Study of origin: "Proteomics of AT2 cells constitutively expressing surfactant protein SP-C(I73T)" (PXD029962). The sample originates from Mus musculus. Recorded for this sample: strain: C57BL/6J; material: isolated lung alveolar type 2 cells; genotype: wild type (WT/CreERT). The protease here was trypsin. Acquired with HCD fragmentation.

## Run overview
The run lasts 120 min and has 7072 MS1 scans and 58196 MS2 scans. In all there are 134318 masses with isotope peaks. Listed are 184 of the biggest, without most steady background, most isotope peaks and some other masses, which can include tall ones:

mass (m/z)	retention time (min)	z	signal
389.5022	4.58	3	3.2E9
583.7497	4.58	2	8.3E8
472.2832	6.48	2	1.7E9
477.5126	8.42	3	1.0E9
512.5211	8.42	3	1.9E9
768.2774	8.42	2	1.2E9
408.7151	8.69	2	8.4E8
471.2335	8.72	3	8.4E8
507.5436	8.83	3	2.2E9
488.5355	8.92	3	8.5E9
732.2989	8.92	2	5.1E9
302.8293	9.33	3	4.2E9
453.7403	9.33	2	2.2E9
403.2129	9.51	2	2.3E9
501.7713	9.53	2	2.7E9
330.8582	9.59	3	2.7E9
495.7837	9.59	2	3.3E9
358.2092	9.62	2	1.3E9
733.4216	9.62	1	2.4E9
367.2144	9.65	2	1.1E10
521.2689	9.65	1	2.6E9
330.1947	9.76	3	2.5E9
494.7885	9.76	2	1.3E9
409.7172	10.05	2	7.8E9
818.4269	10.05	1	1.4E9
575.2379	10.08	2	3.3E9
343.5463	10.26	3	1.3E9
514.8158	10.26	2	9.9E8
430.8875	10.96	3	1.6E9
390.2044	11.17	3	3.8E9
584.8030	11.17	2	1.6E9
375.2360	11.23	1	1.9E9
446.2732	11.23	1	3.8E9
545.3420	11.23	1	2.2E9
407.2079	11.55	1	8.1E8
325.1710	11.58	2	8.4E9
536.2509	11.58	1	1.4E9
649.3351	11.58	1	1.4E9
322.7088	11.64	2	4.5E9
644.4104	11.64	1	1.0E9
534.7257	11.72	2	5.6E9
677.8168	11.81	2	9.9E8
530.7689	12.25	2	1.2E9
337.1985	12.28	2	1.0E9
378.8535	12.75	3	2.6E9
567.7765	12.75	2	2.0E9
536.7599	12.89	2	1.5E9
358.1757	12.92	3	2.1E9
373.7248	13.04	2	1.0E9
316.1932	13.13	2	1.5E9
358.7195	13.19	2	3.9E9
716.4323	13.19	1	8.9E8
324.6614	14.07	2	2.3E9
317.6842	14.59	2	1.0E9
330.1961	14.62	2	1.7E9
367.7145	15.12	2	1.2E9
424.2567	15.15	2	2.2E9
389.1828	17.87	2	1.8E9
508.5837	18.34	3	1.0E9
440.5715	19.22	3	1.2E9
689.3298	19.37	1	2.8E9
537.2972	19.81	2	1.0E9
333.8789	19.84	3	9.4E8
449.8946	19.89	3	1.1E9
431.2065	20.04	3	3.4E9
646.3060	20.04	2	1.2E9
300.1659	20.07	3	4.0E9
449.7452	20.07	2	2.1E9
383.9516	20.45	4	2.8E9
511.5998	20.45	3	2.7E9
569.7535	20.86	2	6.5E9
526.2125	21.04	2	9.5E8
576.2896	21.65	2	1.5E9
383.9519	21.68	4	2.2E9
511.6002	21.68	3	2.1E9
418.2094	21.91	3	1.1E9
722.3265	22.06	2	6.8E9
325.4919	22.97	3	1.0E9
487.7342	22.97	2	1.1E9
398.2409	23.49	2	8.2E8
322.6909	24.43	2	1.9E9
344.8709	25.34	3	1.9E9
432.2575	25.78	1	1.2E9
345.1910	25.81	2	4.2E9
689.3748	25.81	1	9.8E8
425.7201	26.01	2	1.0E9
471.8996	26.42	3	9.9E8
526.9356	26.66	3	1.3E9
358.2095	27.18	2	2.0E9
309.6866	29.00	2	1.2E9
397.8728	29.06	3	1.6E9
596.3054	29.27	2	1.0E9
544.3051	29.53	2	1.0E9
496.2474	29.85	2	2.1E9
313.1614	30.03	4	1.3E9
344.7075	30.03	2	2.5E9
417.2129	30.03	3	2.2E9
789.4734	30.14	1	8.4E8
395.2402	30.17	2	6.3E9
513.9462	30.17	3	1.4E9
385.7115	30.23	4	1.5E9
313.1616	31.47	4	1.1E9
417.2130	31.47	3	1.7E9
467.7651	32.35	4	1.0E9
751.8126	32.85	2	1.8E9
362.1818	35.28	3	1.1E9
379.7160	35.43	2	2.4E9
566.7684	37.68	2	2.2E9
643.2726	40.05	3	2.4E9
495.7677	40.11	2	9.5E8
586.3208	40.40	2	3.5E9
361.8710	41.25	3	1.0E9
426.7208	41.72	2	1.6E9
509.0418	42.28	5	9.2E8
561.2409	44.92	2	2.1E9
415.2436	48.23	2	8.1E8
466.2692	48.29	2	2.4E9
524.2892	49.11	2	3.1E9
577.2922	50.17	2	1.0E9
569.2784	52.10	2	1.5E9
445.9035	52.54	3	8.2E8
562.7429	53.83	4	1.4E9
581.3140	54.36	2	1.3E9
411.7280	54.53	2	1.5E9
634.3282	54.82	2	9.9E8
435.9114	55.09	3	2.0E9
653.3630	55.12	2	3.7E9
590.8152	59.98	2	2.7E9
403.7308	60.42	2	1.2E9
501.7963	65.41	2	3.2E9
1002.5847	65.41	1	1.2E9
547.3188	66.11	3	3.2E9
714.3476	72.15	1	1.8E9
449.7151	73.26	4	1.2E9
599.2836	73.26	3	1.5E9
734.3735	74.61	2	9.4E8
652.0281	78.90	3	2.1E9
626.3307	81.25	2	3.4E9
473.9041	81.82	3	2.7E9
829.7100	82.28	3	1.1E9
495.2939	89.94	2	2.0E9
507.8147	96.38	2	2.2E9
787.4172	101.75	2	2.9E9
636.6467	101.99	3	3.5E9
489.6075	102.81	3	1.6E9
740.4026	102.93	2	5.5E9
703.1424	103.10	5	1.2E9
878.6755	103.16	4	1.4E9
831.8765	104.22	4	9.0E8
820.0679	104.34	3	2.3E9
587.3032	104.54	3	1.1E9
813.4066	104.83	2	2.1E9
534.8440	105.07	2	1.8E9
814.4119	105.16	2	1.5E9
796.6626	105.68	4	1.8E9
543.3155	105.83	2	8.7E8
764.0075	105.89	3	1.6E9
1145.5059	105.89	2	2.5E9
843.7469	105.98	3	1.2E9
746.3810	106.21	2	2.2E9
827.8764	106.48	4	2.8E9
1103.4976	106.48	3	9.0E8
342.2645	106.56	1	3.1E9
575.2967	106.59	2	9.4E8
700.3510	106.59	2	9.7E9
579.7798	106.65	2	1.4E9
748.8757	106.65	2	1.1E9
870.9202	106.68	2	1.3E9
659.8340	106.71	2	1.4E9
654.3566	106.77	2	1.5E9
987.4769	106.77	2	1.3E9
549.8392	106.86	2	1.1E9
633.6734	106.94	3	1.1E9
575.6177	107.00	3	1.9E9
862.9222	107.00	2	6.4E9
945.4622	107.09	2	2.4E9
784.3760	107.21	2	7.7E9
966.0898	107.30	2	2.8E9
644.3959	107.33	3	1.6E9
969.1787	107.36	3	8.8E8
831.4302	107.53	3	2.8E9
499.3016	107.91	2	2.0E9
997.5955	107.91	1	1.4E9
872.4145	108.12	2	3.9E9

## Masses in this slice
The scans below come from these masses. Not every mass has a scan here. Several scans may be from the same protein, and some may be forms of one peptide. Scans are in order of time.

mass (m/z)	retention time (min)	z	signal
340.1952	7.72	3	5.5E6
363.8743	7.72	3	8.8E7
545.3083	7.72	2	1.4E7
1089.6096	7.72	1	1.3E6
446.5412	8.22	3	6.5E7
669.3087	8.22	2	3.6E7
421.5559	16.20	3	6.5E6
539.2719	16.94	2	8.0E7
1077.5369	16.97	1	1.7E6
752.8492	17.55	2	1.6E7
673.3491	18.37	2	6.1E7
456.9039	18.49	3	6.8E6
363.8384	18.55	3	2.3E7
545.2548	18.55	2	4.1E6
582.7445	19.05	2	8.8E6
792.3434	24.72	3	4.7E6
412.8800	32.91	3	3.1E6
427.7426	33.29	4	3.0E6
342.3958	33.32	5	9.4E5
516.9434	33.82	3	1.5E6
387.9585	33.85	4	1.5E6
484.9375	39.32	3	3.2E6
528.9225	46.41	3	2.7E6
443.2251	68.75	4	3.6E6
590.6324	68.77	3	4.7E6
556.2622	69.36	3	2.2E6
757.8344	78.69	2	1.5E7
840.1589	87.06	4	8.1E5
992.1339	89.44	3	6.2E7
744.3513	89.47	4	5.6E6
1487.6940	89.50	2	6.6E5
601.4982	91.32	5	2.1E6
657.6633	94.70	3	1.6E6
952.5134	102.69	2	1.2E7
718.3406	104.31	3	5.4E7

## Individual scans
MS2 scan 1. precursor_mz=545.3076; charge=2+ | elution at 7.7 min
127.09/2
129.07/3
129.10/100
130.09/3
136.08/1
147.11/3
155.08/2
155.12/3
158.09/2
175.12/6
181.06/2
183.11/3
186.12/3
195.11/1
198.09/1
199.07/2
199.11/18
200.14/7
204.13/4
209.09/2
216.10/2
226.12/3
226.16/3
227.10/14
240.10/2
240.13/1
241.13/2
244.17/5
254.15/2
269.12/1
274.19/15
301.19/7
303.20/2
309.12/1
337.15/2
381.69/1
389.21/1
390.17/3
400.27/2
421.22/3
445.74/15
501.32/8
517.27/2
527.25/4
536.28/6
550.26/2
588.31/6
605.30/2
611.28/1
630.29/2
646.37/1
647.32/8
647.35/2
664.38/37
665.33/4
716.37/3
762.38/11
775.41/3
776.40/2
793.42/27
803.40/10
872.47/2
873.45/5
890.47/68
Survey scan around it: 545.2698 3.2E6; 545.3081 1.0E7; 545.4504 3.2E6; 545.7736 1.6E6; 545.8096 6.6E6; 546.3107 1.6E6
Rank 1: AKPEYTRPK (99%)
Protein: Calcium-activated chloride channel regulator 1 (Clca1, Q9D7Z6)
Fragment annotation: {"147.11": "y1", "244.17": "y2", "400.27": "y3", "501.32": "y4", "664.38": "y5", "793.42": "y6", "890.47": "y7", "445.74": "y7(2+)", "200.14": "b2", "129.10": "y1-H2O", "130.09": "y1-NH3", "226.16": "y2-H2O", "646.37": "y5-H2O", "647.35": "y5-NH3", "775.41": "y6-H2O", "776.40": "y6-NH3", "873.45": "y7-NH3", "183.11": "b2-NH3", "199.11": "int(PE-CO)", "209.09": "int(PE-H2O)", "227.10": "int(PE)", "390.17": "int(PEY)", "421.22": "int(YTR)", "550.26": "int(EYTR)", "647.32": "int(PEYTR)", "136.08": "Y immonium"}

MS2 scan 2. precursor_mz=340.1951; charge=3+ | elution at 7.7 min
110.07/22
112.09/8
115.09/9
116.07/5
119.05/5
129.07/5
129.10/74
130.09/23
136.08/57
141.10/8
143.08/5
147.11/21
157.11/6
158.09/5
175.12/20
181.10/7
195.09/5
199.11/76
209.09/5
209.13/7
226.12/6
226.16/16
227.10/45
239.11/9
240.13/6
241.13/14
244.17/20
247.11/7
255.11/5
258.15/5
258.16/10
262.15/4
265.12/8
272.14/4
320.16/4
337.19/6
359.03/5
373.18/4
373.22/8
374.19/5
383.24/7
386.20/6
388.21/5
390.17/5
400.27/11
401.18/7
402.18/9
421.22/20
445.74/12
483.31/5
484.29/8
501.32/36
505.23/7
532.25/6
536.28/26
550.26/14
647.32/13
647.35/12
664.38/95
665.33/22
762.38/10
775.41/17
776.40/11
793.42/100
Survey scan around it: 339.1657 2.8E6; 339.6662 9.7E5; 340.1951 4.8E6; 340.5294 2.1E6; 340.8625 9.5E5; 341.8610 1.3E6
Compared with scan 1, this peptide measures about 71.04 Da lighter. The two peak together, so the shorter may have broken off the longer in the ion source. The peaks in common include that scan's y1, y2, y3, y4, y5, y6 and y7(2+).
Rank 1: KPEYTRPK (99%)
Protein: Calcium-activated chloride channel regulator 1 (Clca1, Q9D7Z6)
Fragment annotation: {"147.11": "y1", "244.17": "y2", "400.27": "y3", "501.32": "y4", "664.38": "y5", "793.42": "y6", "445.74": "y7(2+)", "226.16": "b2", "775.41": "b6", "388.21": "b6(2+)", "129.10": "y1-H2O", "130.09": "y1-NH3", "383.24": "y3-NH3", "483.31": "y4-H2O", "484.29": "y4-NH3", "647.35": "y5-NH3", "776.40": "y6-NH3", "209.13": "b2-NH3", "337.19": "b3-H2O", "199.11": "int(PE-CO)", "209.09": "int(PE-H2O)", "227.10": "int(PE)", "247.11": "int(YT-H2O)", "258.16": "int(TR)", "265.12": "int(YT)", "390.17": "int(PEY)", "421.22": "int(YTR)", "550.26": "int(EYTR)", "647.32": "int(PEYTR)", "112.09": "R-NH3 immonium", "136.08": "Y immonium"}

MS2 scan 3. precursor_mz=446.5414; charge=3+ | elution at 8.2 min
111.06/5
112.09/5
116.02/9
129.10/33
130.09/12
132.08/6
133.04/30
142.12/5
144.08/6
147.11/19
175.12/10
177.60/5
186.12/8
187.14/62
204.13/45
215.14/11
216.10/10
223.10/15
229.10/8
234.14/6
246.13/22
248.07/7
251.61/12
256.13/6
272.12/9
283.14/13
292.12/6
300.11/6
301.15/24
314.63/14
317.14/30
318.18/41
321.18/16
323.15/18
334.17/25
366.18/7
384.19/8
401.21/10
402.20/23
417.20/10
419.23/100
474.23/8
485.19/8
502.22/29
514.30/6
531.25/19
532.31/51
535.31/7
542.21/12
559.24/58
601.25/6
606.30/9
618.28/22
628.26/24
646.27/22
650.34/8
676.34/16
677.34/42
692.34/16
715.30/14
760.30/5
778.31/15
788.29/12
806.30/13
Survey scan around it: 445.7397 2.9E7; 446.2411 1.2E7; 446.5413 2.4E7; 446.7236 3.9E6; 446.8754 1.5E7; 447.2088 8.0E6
Rank 1: RC[+57.0215]QGGSC[+57.0215]ITNGK (99%)
Protein: Calcium-activated chloride channel regulator 1 (Clca1, Q9D7Z6)
Fragment annotation: {"147.11": "y1", "204.13": "y2", "318.18": "y3", "419.23": "y4", "532.31": "y5", "692.34": "y6", "317.14": "b2", "223.10": "b3(2+)", "502.22": "b4", "251.61": "b4(2+)", "559.24": "b5", "646.27": "b6", "806.30": "b7", "129.10": "y1-H2O", "130.09": "y1-NH3", "186.12": "y2-H2O", "301.15": "y3-NH3", "401.21": "y4-H2O", "402.20": "y4-NH3", "514.30": "y5-H2O", "300.11": "b2-NH3", "485.19": "b4-NH3", "542.21": "b5-NH3", "628.26": "b6-H2O", "314.63": "b6-H2O(2+)", "788.29": "b7-H2O", "417.20": "a3", "474.23": "a4", "531.25": "a5", "618.28": "a6", "778.31": "a7", "187.14": "int(IT-CO)", "215.14": "int(IT)", "216.10": "int(TN)", "248.07": "int(SC[+57.0215])", "112.09": "R-NH3 immonium", "133.04": "C(cam) immonium"}

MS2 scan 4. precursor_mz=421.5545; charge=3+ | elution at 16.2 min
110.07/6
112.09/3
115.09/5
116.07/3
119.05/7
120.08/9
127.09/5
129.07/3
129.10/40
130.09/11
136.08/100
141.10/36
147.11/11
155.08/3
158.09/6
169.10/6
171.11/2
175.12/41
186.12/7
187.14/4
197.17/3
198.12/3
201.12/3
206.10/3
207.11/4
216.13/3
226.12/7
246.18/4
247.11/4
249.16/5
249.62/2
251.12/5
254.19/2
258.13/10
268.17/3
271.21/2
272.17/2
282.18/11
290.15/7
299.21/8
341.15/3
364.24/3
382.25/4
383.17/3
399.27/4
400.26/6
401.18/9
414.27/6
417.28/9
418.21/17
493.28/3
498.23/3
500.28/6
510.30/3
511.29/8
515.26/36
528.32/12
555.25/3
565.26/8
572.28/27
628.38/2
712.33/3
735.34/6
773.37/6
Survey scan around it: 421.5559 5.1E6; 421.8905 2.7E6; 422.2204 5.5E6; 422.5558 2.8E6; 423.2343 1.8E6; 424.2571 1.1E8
Rank 1: [+57.0215]-KLTQYGPQDR (70%); else K[+57.0215]LTQYGPQDR (20%)
Protein: Calcium-activated chloride channel regulator 1 (Clca1, Q9D7Z6)
Fragment annotation, assuming the first: {"175.12": "y1", "290.15": "y2", "418.21": "y3", "515.26": "y4", "258.13": "y4(2+)", "572.28": "y5", "735.34": "y6", "186.12": "b1", "299.21": "b2", "400.26": "b3", "528.32": "b4", "158.09": "y1-NH3", "401.18": "y3-NH3", "498.23": "y4-NH3", "249.62": "y4-NH3(2+)", "555.25": "y5-NH3", "282.18": "b2-NH3", "141.10": "b2-H2O(2+)", "382.25": "b3-H2O", "510.30": "b4-H2O", "511.29": "b4-NH3", "271.21": "a2", "127.09": "int(GP-CO)", "155.08": "int(GP)", "198.12": "int(PQ-CO)", "226.12": "int(PQ)", "341.15": "int(PQD)", "112.09": "R-NH3 immonium", "136.08": "Y immonium"}

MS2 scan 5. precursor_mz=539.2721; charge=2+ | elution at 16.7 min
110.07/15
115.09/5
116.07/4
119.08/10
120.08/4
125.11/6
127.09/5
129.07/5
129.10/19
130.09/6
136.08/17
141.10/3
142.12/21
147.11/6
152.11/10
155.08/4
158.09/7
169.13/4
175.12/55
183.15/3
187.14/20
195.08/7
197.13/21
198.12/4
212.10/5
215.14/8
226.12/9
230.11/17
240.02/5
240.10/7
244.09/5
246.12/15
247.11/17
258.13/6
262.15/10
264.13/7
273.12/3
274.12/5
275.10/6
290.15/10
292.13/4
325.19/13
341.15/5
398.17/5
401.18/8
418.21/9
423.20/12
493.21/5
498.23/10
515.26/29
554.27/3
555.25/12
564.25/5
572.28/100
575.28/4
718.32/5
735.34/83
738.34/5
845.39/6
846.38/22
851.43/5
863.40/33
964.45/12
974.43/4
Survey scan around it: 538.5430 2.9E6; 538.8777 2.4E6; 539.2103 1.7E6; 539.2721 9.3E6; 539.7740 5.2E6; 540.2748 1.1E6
Rank 1: LTQYGPQDR (99%)
Protein: Calcium-activated chloride channel regulator 1 (Clca1, Q9D7Z6)
Fragment annotation: {"175.12": "y1", "290.15": "y2", "418.21": "y3", "515.26": "y4", "258.13": "y4(2+)", "572.28": "y5", "735.34": "y6", "863.40": "y7", "964.45": "y8", "215.14": "b2", "158.09": "y1-NH3", "273.12": "y2-NH3", "401.18": "y3-NH3", "498.23": "y4-NH3", "554.27": "y5-H2O", "555.25": "y5-NH3", "718.32": "y6-NH3", "845.39": "y7-H2O", "846.38": "y7-NH3", "423.20": "y7-H2O(2+)", "197.13": "b2-H2O", "325.19": "b3-H2O", "187.14": "a2", "127.09": "int(GP-CO)", "155.08": "int(GP)", "198.12": "int(PQ-CO)", "212.10": "int(TQ-H2O)", "226.12": "int(PQ)", "230.11": "int(TQ)", "244.09": "int(QD)", "264.13": "int(QY-CO)", "292.13": "int(QY)", "341.15": "int(PQD)", "398.17": "int(GPQD)", "136.08": "Y immonium"}

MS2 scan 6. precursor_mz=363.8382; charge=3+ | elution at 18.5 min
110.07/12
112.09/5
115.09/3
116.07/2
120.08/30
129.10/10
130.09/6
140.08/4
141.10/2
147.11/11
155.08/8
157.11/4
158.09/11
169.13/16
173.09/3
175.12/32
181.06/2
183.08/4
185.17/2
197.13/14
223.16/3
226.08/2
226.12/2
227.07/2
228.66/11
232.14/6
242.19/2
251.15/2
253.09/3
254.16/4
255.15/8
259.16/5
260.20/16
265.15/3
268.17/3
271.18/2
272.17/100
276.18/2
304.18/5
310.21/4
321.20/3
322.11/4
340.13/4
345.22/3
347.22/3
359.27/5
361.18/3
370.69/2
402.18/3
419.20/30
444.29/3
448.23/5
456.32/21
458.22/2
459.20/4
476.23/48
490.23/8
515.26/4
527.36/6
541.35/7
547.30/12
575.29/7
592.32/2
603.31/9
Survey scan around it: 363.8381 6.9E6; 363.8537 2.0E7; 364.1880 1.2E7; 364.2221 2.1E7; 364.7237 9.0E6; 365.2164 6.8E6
Rank 1: FSDHIEEGR (99%)
Protein: Flavin-containing monooxygenase 3 (Fmo3, P97501)
Fragment annotation: {"175.12": "y1", "232.14": "y2", "361.18": "y3", "490.23": "y4", "603.31": "y5", "370.69": "y6(2+)", "157.11": "y1-H2O", "158.09": "y1-NH3", "322.11": "int(SDH-H2O)", "340.13": "int(SDH)", "110.07": "H immonium", "112.09": "R-NH3 immonium", "120.08": "F immonium"}
Likely also present: RFDGVQDPR [z=3] - y2 272.17, b2 304.18, b3 419.20, b4 476.23, y4 515.26, b5 575.29

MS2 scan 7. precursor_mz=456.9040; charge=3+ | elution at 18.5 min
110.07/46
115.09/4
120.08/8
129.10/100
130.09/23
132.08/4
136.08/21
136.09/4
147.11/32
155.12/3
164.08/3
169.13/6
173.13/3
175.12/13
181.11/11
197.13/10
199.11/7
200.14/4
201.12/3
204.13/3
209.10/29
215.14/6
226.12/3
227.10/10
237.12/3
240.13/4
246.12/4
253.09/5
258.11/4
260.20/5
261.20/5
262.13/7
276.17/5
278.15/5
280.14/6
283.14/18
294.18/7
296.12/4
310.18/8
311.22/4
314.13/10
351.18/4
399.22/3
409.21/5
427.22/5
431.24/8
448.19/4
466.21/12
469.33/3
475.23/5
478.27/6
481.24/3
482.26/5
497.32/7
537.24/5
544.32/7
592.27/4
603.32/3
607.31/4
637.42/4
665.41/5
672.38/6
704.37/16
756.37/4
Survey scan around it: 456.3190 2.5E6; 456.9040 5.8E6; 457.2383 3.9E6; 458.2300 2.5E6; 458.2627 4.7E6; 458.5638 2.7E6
Rank 1: HAAADAKPESLMK (99%)
Protein: Intraflagellar transport protein 81 homolog (Ift81, O35594)
Fragment annotation: {"147.11": "y1", "278.15": "y2", "478.27": "y4", "607.31": "y5", "704.37": "y6", "209.10": "b2", "280.14": "b3", "351.18": "b4", "466.21": "b5", "537.24": "b6", "129.10": "y1-H2O", "130.09": "y1-NH3", "262.13": "b3-H2O", "448.19": "b5-H2O", "181.11": "a2", "258.11": "int(AAD)", "296.12": "int(PES-H2O)", "314.13": "int(PES)", "427.22": "int(PESL)", "110.07": "H immonium"}

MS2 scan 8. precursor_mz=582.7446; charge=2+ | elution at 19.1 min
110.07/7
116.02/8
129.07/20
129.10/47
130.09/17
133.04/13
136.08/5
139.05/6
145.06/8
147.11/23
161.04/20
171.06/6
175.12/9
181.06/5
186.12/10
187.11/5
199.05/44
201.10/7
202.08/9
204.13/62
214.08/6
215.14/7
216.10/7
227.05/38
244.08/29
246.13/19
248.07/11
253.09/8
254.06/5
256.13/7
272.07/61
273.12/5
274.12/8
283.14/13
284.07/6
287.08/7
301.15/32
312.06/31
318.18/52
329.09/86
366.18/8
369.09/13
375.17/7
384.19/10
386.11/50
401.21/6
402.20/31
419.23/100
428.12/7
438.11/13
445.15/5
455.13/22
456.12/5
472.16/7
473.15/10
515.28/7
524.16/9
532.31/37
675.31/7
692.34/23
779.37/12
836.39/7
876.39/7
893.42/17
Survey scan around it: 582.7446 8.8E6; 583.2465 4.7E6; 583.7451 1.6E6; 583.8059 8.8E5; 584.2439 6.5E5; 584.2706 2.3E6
Relative to scan 3, this peptide measures about 173.13 Da lighter. Shared peaks include scan 3's y1, y2, y3, y4, y5 and y6. Shifted by that mass: that scan's b4 to 329.09 (b3 here), b5 to 386.11 (b4 here), b6 to 473.15 (b5 here).
Rank 1: C[+57.0215]Q[-17.0265]GGSC[+57.0215]ITNGK (90%)
Protein: Calcium-activated chloride channel regulator 1 (Clca1, Q9D7Z6)
Fragment annotation: {"147.11": "y1", "204.13": "y2", "318.18": "y3", "419.23": "y4", "532.31": "y5", "692.34": "y6", "779.37": "y7", "836.39": "y8", "893.42": "y9", "272.07": "b2", "329.09": "b3", "386.11": "b4", "473.15": "b5", "129.10": "y1-H2O", "130.09": "y1-NH3", "186.12": "y2-H2O", "187.11": "y2-NH3", "301.15": "y3-NH3", "401.21": "y4-H2O", "402.20": "y4-NH3", "515.28": "y5-NH3", "675.31": "y6-NH3", "876.39": "y9-NH3", "254.06": "b2-H2O", "312.06": "b3-NH3", "369.09": "b4-NH3", "455.13": "b5-H2O", "456.12": "b5-NH3", "133.04": "a1", "244.08": "a2", "445.15": "a5", "145.06": "int(GS)", "202.08": "int(GGS)", "215.14": "int(IT)", "216.10": "int(TN)", "246.13": "int(C[+57.0215]I-CO)", "248.07": "int(SC[+57.0215])", "273.12": "int(TNG)", "274.12": "int(C[+57.0215]I)", "375.17": "int(C[+57.0215]IT)"}

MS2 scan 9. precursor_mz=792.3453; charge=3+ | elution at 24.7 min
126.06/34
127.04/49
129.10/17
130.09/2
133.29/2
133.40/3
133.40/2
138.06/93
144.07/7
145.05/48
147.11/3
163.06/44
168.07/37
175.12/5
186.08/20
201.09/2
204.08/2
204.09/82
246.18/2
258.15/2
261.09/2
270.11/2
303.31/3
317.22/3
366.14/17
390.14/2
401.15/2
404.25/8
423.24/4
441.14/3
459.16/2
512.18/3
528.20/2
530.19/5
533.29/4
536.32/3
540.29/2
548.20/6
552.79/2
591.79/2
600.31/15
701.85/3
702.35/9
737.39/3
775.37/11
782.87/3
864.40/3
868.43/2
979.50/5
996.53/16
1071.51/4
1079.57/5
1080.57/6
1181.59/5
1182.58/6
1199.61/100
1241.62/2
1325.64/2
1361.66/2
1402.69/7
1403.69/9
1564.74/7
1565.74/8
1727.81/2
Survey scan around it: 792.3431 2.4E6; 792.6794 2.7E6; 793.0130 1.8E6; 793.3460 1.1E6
Rank 1: KMSN[+1378.4757]ITFR (90%)
Protein: Prenylcysteine oxidase 1 (Pcyox1, Q9CQF9)
Fragment annotation: {"175.12": "y1", "423.24": "y3", "536.32": "y4", "737.39": "y6", "868.43": "y7", "138.06": "HexNAc fragment oxonium", "144.07": "HexNAc fragment oxonium", "168.07": "HexNAc-2H2O oxonium", "186.08": "HexNAc-H2O oxonium", "204.09": "HexNAc oxonium", "366.14": "HexHexNAc oxonium", "528.20": "Hex2HexNAc oxonium", "600.31": "Y1(2+)", "701.85": "Y2(2+)", "782.87": "Y3(2+)", "996.53": "Y0", "1199.61": "Y1", "1402.69": "Y2", "1564.74": "Y3", "1403.69": "Y2+i", "1565.74": "Y3+i"}

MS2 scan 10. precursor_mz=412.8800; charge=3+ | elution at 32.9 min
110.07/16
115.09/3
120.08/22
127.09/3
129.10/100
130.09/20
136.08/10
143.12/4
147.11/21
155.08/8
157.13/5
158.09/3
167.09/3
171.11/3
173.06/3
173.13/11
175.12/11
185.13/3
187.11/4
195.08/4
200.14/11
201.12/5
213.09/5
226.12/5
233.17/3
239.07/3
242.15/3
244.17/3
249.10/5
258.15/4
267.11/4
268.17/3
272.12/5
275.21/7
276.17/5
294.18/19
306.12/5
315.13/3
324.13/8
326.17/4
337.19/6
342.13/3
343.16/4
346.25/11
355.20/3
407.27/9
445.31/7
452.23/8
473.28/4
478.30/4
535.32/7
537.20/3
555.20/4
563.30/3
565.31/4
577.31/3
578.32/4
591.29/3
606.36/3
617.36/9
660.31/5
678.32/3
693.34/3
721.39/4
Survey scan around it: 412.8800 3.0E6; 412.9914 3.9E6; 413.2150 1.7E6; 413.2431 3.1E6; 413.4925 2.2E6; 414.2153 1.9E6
Rank 1: NGTDKDAGALFK (99%)
Protein: Caspase-7 (Casp7, P97864)
Fragment annotation: {"147.11": "y1", "294.18": "y2", "407.27": "y3", "478.30": "y4", "535.32": "y5", "268.17": "y5(2+)", "606.36": "y6", "721.39": "y7", "129.10": "y1-H2O", "130.09": "y1-NH3", "276.17": "y2-H2O", "242.15": "int(GAL)", "315.13": "int(DAGA)", "120.08": "F immonium"}
Likely also present: IKGEHPGLSIGDVAKK [z=4] - y2 275.21, y3 346.25, y4 445.31, b5 565.31, y6 617.36

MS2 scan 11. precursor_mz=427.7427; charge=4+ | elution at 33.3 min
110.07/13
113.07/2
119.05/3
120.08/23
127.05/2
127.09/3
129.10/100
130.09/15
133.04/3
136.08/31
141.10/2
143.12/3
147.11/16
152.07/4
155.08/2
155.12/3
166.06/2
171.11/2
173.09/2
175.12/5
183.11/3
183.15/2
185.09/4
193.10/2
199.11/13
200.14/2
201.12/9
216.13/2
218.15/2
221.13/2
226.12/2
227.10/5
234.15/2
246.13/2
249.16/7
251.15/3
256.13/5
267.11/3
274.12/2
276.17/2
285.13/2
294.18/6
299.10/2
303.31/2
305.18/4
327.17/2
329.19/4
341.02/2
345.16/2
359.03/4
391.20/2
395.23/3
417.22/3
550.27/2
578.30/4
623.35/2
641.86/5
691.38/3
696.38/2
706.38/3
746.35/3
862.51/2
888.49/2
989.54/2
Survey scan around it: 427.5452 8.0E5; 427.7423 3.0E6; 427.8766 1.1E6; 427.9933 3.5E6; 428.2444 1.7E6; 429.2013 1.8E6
Compared with scan 1, the neutral mass is about 618.34 Da heavier. Shared peaks include scan 1's b2 and y1. Moved by the same mass: scan 1's y2 to 862.51 (y7 here).
Rank 1: AKPEYTRPKLETFK (99%)
Protein: Calcium-activated chloride channel regulator 1 (Clca1, Q9D7Z6)
Fragment annotation: {"147.11": "y1", "294.18": "y2", "395.23": "y3", "862.51": "y7", "641.86": "y10(2+)", "706.38": "y11(2+)", "200.14": "b2", "129.10": "y1-H2O", "130.09": "y1-NH3", "276.17": "y2-H2O", "183.11": "b2-NH3", "550.27": "int(EYTR)", "120.08": "F immonium", "136.08": "Y immonium"}

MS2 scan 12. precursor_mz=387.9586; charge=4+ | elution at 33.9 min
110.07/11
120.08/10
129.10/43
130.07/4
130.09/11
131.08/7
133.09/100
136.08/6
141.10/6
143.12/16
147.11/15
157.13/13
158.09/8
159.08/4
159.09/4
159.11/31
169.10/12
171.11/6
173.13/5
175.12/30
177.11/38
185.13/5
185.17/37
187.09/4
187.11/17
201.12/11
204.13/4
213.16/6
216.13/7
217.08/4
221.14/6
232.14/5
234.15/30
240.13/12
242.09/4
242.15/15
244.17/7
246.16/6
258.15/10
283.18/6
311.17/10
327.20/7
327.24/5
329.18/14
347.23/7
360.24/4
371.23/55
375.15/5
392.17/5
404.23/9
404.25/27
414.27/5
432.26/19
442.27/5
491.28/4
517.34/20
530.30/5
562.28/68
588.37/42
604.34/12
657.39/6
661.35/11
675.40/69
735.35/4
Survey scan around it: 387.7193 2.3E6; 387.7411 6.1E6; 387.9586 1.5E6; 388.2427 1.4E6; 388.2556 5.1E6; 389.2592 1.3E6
Rank 1: VSALKSEVDEMKGR (99%)
Protein: Intraflagellar transport protein 81 homolog (Ift81, O35594)
Fragment annotation: {"175.12": "y1", "232.14": "y2", "360.24": "y3", "491.28": "y4", "735.35": "y6", "187.11": "b2", "258.15": "b3", "371.23": "b4", "158.09": "y1-NH3", "169.10": "b2-H2O", "240.13": "b3-H2O", "159.11": "a2"}

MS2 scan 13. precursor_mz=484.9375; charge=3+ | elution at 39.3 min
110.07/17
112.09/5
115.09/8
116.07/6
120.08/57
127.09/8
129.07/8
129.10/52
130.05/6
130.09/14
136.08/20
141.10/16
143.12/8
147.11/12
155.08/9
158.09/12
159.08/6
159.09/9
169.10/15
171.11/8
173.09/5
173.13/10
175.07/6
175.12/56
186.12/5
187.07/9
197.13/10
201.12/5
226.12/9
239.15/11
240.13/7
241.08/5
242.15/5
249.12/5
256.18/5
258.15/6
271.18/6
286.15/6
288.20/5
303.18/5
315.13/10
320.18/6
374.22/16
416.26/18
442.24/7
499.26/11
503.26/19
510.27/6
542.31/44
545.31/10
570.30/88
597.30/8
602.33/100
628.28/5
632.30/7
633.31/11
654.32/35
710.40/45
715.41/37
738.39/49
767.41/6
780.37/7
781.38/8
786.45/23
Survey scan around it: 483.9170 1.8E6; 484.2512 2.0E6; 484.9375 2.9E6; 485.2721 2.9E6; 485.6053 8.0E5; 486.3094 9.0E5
Rank 1: VRGEGAPALGEQLR (99%)
Protein: Sperm flagellar protein 1 (Spef1, Q99JL1)
Fragment annotation: {"175.12": "y1", "288.20": "y2", "416.26": "y3", "545.31": "y4", "602.33": "y5", "715.41": "y6", "786.45": "y7", "256.18": "b2", "442.24": "b4", "499.26": "b5", "570.30": "b6", "738.39": "b8", "158.09": "y1-NH3", "271.18": "y2-NH3", "239.15": "b2-NH3", "510.27": "b11-H2O(2+)", "542.31": "a6", "710.40": "a8", "129.07": "int(GA)", "141.10": "int(AP-CO)", "143.12": "int(LG-CO)", "159.08": "int(GE-CO)", "169.10": "int(AP)", "171.11": "int(LG)", "187.07": "int(GE)", "226.12": "int(GAP)", "240.13": "int(APA)", "242.15": "int(QL)", "315.13": "int(GEQ)", "112.09": "R-NH3 immonium"}

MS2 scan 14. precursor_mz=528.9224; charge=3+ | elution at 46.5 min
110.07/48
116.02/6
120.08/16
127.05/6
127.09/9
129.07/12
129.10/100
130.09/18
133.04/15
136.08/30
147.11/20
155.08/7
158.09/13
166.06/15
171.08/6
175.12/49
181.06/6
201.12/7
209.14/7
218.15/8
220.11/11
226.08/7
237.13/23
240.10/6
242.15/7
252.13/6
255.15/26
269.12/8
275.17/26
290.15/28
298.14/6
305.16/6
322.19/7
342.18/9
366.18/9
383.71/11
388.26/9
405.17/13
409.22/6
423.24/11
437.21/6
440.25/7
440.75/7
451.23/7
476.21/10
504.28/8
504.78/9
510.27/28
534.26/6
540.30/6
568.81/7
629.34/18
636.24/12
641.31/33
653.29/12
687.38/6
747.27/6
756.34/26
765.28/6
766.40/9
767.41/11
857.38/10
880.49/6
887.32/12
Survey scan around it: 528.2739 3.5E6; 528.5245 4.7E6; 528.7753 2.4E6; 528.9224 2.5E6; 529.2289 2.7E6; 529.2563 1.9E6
Rank 1: YKPPGNATDMSTFR (99%)
Protein: Intraflagellar transport protein 81 homolog (Ift81, O35594)
Fragment annotation: {"175.12": "y1", "322.19": "y2", "423.24": "y3", "510.27": "y4", "641.31": "y5", "756.34": "y6", "857.38": "y7", "158.09": "y1-NH3", "305.16": "y2-NH3", "252.13": "int(PPG)", "269.12": "int(PGN)", "366.18": "int(PPGN)", "437.21": "int(PPGNA)", "120.08": "F immonium", "136.08": "Y immonium"}

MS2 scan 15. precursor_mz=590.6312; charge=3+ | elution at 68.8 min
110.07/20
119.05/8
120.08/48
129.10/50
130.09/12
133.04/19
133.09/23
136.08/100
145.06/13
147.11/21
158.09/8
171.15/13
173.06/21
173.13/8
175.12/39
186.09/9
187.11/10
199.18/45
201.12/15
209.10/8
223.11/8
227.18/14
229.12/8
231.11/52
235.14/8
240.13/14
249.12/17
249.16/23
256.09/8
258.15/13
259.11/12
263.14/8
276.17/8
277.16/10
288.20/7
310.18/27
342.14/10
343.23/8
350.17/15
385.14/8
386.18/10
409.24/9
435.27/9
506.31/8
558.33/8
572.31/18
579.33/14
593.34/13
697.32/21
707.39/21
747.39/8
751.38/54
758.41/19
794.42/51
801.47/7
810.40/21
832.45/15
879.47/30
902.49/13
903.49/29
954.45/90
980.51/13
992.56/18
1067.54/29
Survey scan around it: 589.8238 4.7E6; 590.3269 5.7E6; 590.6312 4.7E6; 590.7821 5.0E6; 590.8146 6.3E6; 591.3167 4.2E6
Rank 1: EFDGTEVLKGDEFKR (90%)
Protein: Intraflagellar transport protein 81 homolog (Ift81, O35594)
Fragment annotation: {"175.12": "y1", "579.33": "y4", "751.38": "y6", "879.47": "y7", "992.56": "y8", "747.39": "y13(2+)", "158.09": "y1-NH3", "259.11": "b2-H2O", "249.12": "a2", "120.08": "F immonium"}

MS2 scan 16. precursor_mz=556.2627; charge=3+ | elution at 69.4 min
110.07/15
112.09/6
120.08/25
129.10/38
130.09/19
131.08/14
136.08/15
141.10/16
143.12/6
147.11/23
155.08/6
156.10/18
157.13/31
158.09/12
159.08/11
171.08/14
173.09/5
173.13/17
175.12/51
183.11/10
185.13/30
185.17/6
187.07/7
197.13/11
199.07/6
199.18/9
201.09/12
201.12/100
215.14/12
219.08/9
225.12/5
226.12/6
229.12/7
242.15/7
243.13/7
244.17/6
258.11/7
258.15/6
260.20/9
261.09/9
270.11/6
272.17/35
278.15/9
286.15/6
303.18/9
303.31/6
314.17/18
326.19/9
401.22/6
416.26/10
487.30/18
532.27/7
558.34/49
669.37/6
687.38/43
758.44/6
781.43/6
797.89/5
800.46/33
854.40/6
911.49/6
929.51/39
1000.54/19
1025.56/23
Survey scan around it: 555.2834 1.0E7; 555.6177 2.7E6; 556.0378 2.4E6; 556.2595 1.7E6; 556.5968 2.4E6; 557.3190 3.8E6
Rank 1: DISAMEEEKDQLMK (60%); else none of these (40%)
Protein: Intraflagellar transport protein 81 homolog (Ift81, O35594), if the peptide is right
Fragment annotation: {"147.11": "y1", "278.15": "y2", "229.12": "b2", "129.10": "y1-H2O", "130.09": "y1-NH3", "201.12": "a2"}

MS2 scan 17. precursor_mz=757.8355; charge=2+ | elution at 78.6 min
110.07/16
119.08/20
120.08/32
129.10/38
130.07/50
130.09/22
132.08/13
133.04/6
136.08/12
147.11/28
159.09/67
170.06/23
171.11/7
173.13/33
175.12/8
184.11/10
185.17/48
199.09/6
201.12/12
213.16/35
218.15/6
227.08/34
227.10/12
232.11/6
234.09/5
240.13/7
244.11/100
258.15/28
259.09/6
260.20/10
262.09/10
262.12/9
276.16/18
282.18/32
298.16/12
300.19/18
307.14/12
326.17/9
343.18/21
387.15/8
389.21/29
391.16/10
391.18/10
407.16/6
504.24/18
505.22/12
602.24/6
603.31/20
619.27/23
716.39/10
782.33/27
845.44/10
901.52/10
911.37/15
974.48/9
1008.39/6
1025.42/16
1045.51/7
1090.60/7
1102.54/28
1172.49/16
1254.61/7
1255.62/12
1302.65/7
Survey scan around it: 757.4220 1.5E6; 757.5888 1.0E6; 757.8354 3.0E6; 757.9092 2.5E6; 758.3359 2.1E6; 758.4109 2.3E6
Rank 1: WGVFNEYNNDEK (99%)
Protein: Calcium-activated chloride channel regulator 1 (Clca1, Q9D7Z6)
Fragment annotation: {"147.11": "y1", "276.16": "y2", "391.18": "y3", "505.22": "y4", "619.27": "y5", "782.33": "y6", "911.37": "y7", "1025.42": "y8", "1172.49": "y9", "244.11": "b2", "343.18": "b3", "129.10": "y1-H2O", "130.09": "y1-NH3", "258.15": "y2-H2O", "602.24": "y5-NH3", "1008.39": "y8-NH3", "391.16": "int(FNE)", "407.16": "int(NEY)", "120.08": "F immonium", "136.08": "Y immonium", "159.09": "W immonium"}
Likely also present: LVSIGAEEIVDGNAK [z=2] - b2 213.16, y2 218.15, b3 300.19, y4 389.21, y5 504.24, y6 603.31, y7 716.39, y8 845.44, y9 974.48, y10 1045.51, y11 1102.54, y13 1302.65

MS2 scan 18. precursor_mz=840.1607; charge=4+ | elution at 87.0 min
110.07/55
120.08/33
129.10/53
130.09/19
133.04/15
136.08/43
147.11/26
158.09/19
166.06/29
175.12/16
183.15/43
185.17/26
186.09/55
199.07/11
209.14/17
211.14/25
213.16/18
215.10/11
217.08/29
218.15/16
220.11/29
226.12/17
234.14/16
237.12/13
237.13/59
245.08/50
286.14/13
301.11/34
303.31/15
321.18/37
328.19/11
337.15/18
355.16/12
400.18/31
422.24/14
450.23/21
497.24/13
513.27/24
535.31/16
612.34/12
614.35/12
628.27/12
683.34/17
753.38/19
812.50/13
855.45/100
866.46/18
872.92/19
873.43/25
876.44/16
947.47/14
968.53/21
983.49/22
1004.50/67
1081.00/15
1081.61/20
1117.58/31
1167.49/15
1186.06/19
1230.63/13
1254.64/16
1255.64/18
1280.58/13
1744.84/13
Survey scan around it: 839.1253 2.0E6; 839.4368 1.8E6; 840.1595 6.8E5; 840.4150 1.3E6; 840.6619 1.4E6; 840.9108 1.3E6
Rank 1: NADVLVSTTSPLGNDEPYTEHIGAC[+57.0215]GEK[+57.0215]GIR (35%); else none of these (65%)
Protein: Calcium-activated chloride channel regulator 1 (Clca1, Q9D7Z6), if the peptide is right
Fragment annotation: {"175.12": "y1", "876.44": "y7", "947.47": "y8", "1004.50": "y9", "1117.58": "y10", "1254.64": "y11", "1744.84": "y15", "872.92": "y15(2+)", "186.09": "b2", "301.11": "b3", "400.18": "b4", "513.27": "b5", "612.34": "b6", "683.34": "y12-H2O(2+)", "158.09": "a2", "286.14": "int(ADV)", "328.19": "int(DVL)", "497.24": "int(PLGND)", "628.27": "int(PYTEH)", "110.07": "H immonium", "133.04": "C(cam) immonium", "136.08": "Y immonium", "873.43": "y15(2+)+i", "1255.64": "y11+i"}

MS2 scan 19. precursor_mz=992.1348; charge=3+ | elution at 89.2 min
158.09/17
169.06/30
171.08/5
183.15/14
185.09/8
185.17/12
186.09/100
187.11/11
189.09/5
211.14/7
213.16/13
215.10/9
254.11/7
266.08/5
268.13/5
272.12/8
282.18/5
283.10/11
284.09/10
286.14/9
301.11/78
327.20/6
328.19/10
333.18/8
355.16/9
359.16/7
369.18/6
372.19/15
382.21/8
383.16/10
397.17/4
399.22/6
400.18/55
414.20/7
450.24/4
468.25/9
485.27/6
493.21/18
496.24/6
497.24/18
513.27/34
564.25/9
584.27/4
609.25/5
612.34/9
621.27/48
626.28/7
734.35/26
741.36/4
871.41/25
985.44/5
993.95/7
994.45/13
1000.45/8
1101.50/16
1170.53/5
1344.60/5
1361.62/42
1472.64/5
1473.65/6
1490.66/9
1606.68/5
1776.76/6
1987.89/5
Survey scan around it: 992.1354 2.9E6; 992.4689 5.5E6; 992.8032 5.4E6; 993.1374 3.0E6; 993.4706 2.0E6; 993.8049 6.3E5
Rank 1: NADVLVSTTSPLGNDEPYTEHIGAC[+57.0215]GEK (99%)
Protein: Calcium-activated chloride channel regulator 1 (Clca1, Q9D7Z6)
Fragment annotation: {"333.18": "y3", "493.21": "y4", "564.25": "y5", "621.27": "y6", "734.35": "y7", "871.41": "y8", "1000.45": "y9", "1101.50": "y10", "1361.62": "y12", "1490.66": "y13", "1776.76": "y16", "993.95": "y18(2+)", "186.09": "b2", "301.11": "b3", "400.18": "b4", "513.27": "b5", "612.34": "b6", "1344.60": "y12-NH3", "1472.64": "y13-H2O", "985.44": "y18-NH3(2+)", "169.06": "b2-NH3", "283.10": "b3-H2O", "284.09": "b3-NH3", "383.16": "b4-NH3", "496.24": "b5-NH3", "158.09": "a2", "372.19": "a4", "485.27": "a5", "171.08": "int(ST-H2O)", "183.15": "int(PL-CO)", "185.09": "int(SP)", "185.17": "int(VL-CO)", "187.11": "int(VS)", "189.09": "int(ST)", "211.14": "int(PL)", "213.16": "int(VL)", "215.10": "int(DV)", "286.14": "int(ADV)", "328.19": "int(DVL)", "382.21": "int(PLGN)", "399.22": "int(ADVL)", "497.24": "int(PLGND)", "626.28": "int(PLGNDE)", "741.36": "int(PYTEHI)", "994.45": "y18(2+)+i", "1473.65": "y13-H2O+i"}

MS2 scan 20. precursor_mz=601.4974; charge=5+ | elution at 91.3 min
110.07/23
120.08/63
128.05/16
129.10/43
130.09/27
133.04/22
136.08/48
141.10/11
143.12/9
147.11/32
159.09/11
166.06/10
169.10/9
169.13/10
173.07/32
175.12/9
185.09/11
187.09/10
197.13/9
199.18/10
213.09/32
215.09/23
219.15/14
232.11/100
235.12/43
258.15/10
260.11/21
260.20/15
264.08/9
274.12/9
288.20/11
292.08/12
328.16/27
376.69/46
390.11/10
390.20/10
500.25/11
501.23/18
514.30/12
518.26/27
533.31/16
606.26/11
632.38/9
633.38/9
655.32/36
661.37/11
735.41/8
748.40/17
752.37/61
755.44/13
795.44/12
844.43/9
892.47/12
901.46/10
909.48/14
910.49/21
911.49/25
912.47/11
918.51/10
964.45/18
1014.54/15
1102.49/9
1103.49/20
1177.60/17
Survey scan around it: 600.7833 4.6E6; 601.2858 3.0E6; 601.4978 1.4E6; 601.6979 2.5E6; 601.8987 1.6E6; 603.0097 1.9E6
Rank 1: C[+57.0215]VIDRVTGLYKDNC[+57.0215]VFVPDPHQNEK (90%)
Protein: Calcium-activated chloride channel regulator 1 (Clca1, Q9D7Z6)
Fragment annotation: {"147.11": "y1", "390.20": "y3", "518.26": "y4", "655.32": "y5", "328.16": "y5(2+)", "752.37": "y6", "376.69": "y6(2+)", "964.45": "y8", "260.11": "b2", "844.43": "b7", "901.46": "b8", "1014.54": "b9", "1177.60": "b10", "129.10": "y1-H2O", "130.09": "y1-NH3", "258.15": "y2-H2O", "187.09": "y3-NH3(2+)", "500.25": "y4-H2O", "501.23": "y4-NH3", "133.04": "a1", "232.11": "a2", "169.13": "int(VP-CO)", "185.09": "int(PD-CO)", "197.13": "int(VP)", "213.09": "int(PD)", "235.12": "int(PH)", "390.11": "int(DNC[+57.0215])", "606.26": "int(PHQNE)", "110.07": "H immonium", "120.08": "F immonium", "136.08": "Y immonium"}

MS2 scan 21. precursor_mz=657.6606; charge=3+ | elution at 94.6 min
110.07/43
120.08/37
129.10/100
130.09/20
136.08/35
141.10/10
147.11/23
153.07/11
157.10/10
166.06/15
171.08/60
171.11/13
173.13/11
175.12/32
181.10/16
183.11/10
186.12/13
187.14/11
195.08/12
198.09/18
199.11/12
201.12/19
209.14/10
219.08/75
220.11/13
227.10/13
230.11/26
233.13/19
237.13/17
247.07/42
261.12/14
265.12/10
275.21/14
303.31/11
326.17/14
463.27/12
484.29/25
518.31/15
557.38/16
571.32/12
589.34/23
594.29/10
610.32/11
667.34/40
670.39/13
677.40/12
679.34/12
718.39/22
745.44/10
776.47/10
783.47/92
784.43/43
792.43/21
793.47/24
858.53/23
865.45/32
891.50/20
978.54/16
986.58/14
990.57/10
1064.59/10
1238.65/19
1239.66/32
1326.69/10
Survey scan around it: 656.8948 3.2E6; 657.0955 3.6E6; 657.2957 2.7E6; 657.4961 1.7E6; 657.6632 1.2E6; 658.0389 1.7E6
Rank 1: DMVTQASPYLFEATGK[+57.0215]R (70%); else none of these (30%)
Protein: Calcium-activated chloride channel regulator 1 (Clca1, Q9D7Z6), if the peptide is right
Fragment annotation: {"175.12": "y1", "518.31": "y4", "589.34": "y5", "718.39": "y6", "865.45": "y7", "978.54": "y8", "1238.65": "y10", "247.07": "b2", "219.08": "a2", "230.11": "int(ATG)", "120.08": "F immonium", "136.08": "Y immonium"}

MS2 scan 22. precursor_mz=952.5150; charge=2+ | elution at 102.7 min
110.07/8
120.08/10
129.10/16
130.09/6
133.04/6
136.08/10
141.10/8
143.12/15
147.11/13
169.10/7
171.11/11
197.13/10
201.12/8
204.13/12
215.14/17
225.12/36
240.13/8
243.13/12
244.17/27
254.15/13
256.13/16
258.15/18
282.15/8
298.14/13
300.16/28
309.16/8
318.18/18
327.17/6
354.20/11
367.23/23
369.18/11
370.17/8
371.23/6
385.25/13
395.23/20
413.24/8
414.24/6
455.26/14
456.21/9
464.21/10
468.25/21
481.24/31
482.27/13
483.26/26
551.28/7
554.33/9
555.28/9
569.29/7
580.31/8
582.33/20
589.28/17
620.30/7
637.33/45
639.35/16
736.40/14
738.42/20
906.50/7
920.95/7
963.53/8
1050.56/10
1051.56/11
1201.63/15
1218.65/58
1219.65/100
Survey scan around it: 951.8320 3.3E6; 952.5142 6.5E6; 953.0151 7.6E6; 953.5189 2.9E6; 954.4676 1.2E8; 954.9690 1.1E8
Rank 1: ELGLSSVPASGGLVGVYNGK (99%)
Protein: Prenylcysteine oxidase 1 (Pcyox1, Q9CQF9)
Fragment annotation: {"147.11": "y1", "204.13": "y2", "318.18": "y3", "481.24": "y4", "580.31": "y5", "637.33": "y6", "736.40": "y7", "906.50": "y9", "963.53": "y10", "482.27": "y10(2+)", "1050.56": "y11", "1218.65": "y13", "243.13": "b2", "300.16": "b3", "413.24": "b4", "129.10": "y1-H2O", "130.09": "y1-NH3", "464.21": "y4-NH3", "620.30": "y6-NH3", "1201.63": "y13-NH3", "225.12": "b2-H2O", "282.15": "b3-H2O", "395.23": "b4-H2O", "569.29": "b6-H2O", "215.14": "a2", "385.25": "a4", "141.10": "int(PA-CO)", "143.12": "int(LG-CO)", "169.10": "int(PA)", "171.11": "int(LG)", "197.13": "int(VP)", "201.12": "int(LS)", "240.13": "int(GLS-H2O)", "256.13": "int(PAS)", "258.15": "int(GLS)", "370.17": "int(PASGG)", "371.23": "int(LGLS)", "483.26": "int(PASGGL)", "136.08": "Y immonium", "1051.56": "y11+i"}

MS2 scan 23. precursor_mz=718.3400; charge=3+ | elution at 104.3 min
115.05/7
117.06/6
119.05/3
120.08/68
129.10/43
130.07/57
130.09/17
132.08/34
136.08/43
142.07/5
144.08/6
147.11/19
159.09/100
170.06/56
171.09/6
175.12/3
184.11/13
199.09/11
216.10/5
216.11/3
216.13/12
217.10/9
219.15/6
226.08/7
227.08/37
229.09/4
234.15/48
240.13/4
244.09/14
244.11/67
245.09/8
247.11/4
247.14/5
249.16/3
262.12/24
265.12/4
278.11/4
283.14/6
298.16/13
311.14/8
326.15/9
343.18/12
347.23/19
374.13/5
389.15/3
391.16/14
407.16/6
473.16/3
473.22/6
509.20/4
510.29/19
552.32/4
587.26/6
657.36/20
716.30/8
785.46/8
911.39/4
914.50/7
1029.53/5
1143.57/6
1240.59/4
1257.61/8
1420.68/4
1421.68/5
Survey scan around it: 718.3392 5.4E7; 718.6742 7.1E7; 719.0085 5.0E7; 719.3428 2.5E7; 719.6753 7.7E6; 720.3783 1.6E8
Against scan 17, the neutral mass is about 638.34 Da heavier. Recurring here: scan 17's b2, b3 and y1. Moved by the same mass: that scan's y2 to 914.50 (y7 here), y3 to 1029.53 (y8 here), y4 to 1143.57 (y9 here), y5 to 1257.61 (y10 here), y6 to 1420.68 (y11 here).
Rank 1: WGVFNEYNNDEKFYLSK (99%)
Protein: Calcium-activated chloride channel regulator 1 (Clca1, Q9D7Z6)
Fragment annotation: {"147.11": "y1", "234.15": "y2", "347.23": "y3", "510.29": "y4", "657.36": "y5", "785.46": "y6", "914.50": "y7", "1029.53": "y8", "1143.57": "y9", "1257.61": "y10", "1420.68": "y11", "244.11": "b2", "343.18": "b3", "129.10": "y1-H2O", "130.09": "y1-NH3", "216.13": "y2-H2O", "1240.59": "y10-NH3", "587.26": "b5-NH3", "716.30": "b6-NH3", "216.11": "a2", "216.10": "int(NE-CO)", "219.15": "int(VF-CO)", "226.08": "int(NE-H2O)", "229.09": "int(NN)", "244.09": "int(NE)", "247.14": "int(VF)", "262.12": "int(FN)", "278.11": "int(YN)", "283.14": "int(FY-CO)", "311.14": "int(FY)", "389.15": "int(NEY-H2O)", "391.16": "int(FNE)", "407.16": "int(NEY)", "473.16": "int(NNDE)", "552.32": "int(KFYL)", "120.08": "F immonium", "136.08": "Y immonium", "159.09": "W immonium", "1421.68": "y11+i"}

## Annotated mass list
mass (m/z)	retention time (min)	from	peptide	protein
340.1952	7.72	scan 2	KPEYTRPK	Clca1
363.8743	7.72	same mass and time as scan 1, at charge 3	AKPEYTRPK	Clca1
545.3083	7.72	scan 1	AKPEYTRPK	Clca1
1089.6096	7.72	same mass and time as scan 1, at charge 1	AKPEYTRPK	Clca1
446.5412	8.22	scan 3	RC[+57.0215]QGGSC[+57.0215]ITNGK	Clca1
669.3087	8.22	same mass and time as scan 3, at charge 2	RC[+57.0215]QGGSC[+57.0215]ITNGK	Clca1
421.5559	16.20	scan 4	[+57.0215]-KLTQYGPQDR (site uncertain)	Clca1
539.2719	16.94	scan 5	LTQYGPQDR	Clca1
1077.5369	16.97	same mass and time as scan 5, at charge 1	LTQYGPQDR	Clca1
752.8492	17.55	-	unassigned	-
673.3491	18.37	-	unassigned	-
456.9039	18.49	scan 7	HAAADAKPESLMK	Ift81
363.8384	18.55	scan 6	FSDHIEEGR	Fmo3
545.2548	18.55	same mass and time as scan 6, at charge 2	FSDHIEEGR	Fmo3
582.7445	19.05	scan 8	C[+57.0215]Q[-17.0265]GGSC[+57.0215]ITNGK	Clca1
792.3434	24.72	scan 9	KMSN[+1378.4757]ITFR	Pcyox1
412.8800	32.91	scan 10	NGTDKDAGALFK	Casp7
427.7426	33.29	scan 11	AKPEYTRPKLETFK	Clca1
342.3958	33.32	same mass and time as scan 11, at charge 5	AKPEYTRPKLETFK	Clca1
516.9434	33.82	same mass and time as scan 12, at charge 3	VSALKSEVDEMKGR	Ift81
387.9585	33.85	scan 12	VSALKSEVDEMKGR	Ift81
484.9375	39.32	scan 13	VRGEGAPALGEQLR	Spef1
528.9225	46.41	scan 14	YKPPGNATDMSTFR	Ift81
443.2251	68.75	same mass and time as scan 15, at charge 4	EFDGTEVLKGDEFKR	Ift81
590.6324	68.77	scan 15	EFDGTEVLKGDEFKR	Ift81
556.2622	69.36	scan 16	DISAMEEEKDQLMK (uncertain)	Ift81, if the peptide is right
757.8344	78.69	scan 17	WGVFNEYNNDEK	Clca1
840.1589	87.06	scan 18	NADVLVSTTSPLGNDEPYTEHIGAC[+57.0215]GEK[+57.0215]GIR (only a guess)	Clca1, if the peptide is right
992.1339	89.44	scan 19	NADVLVSTTSPLGNDEPYTEHIGAC[+57.0215]GEK	Clca1
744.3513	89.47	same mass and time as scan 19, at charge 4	NADVLVSTTSPLGNDEPYTEHIGAC[+57.0215]GEK	Clca1
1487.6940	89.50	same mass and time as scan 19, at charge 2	NADVLVSTTSPLGNDEPYTEHIGAC[+57.0215]GEK	Clca1
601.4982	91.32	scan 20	C[+57.0215]VIDRVTGLYKDNC[+57.0215]VFVPDPHQNEK	Clca1
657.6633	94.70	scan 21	DMVTQASPYLFEATGK[+57.0215]R (uncertain)	Clca1, if the peptide is right
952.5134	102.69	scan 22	ELGLSSVPASGGLVGVYNGK	Pcyox1
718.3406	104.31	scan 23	WGVFNEYNNDEKFYLSK	Clca1

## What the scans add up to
- Scans 1, 2, 3, 4, 5, 8, 11, 17, 19, 20 and 23: 11 peptides of Calcium-activated chloride channel regulator 1 (Clca1, Q9D7Z6). These scans cover residues 87-128, 143-152, 163-179 and 199-235 of its 913 residues. Scans 18 and 21 may belong here too.
- Scans 7, 12, 14 and 15: 4 peptides of Intraflagellar transport protein 81 homolog (Ift81, O35594). These scans cover residues 74-87, 252-264, 385-399 and 468-481 of its 676 residues. Scan 16 may belong here too.
- Scans 9 and 22: 2 peptides of Prenylcysteine oxidase 1 (Pcyox1, Q9CQF9). These scans cover residues 105-124 and 320-327 of its 505 residues.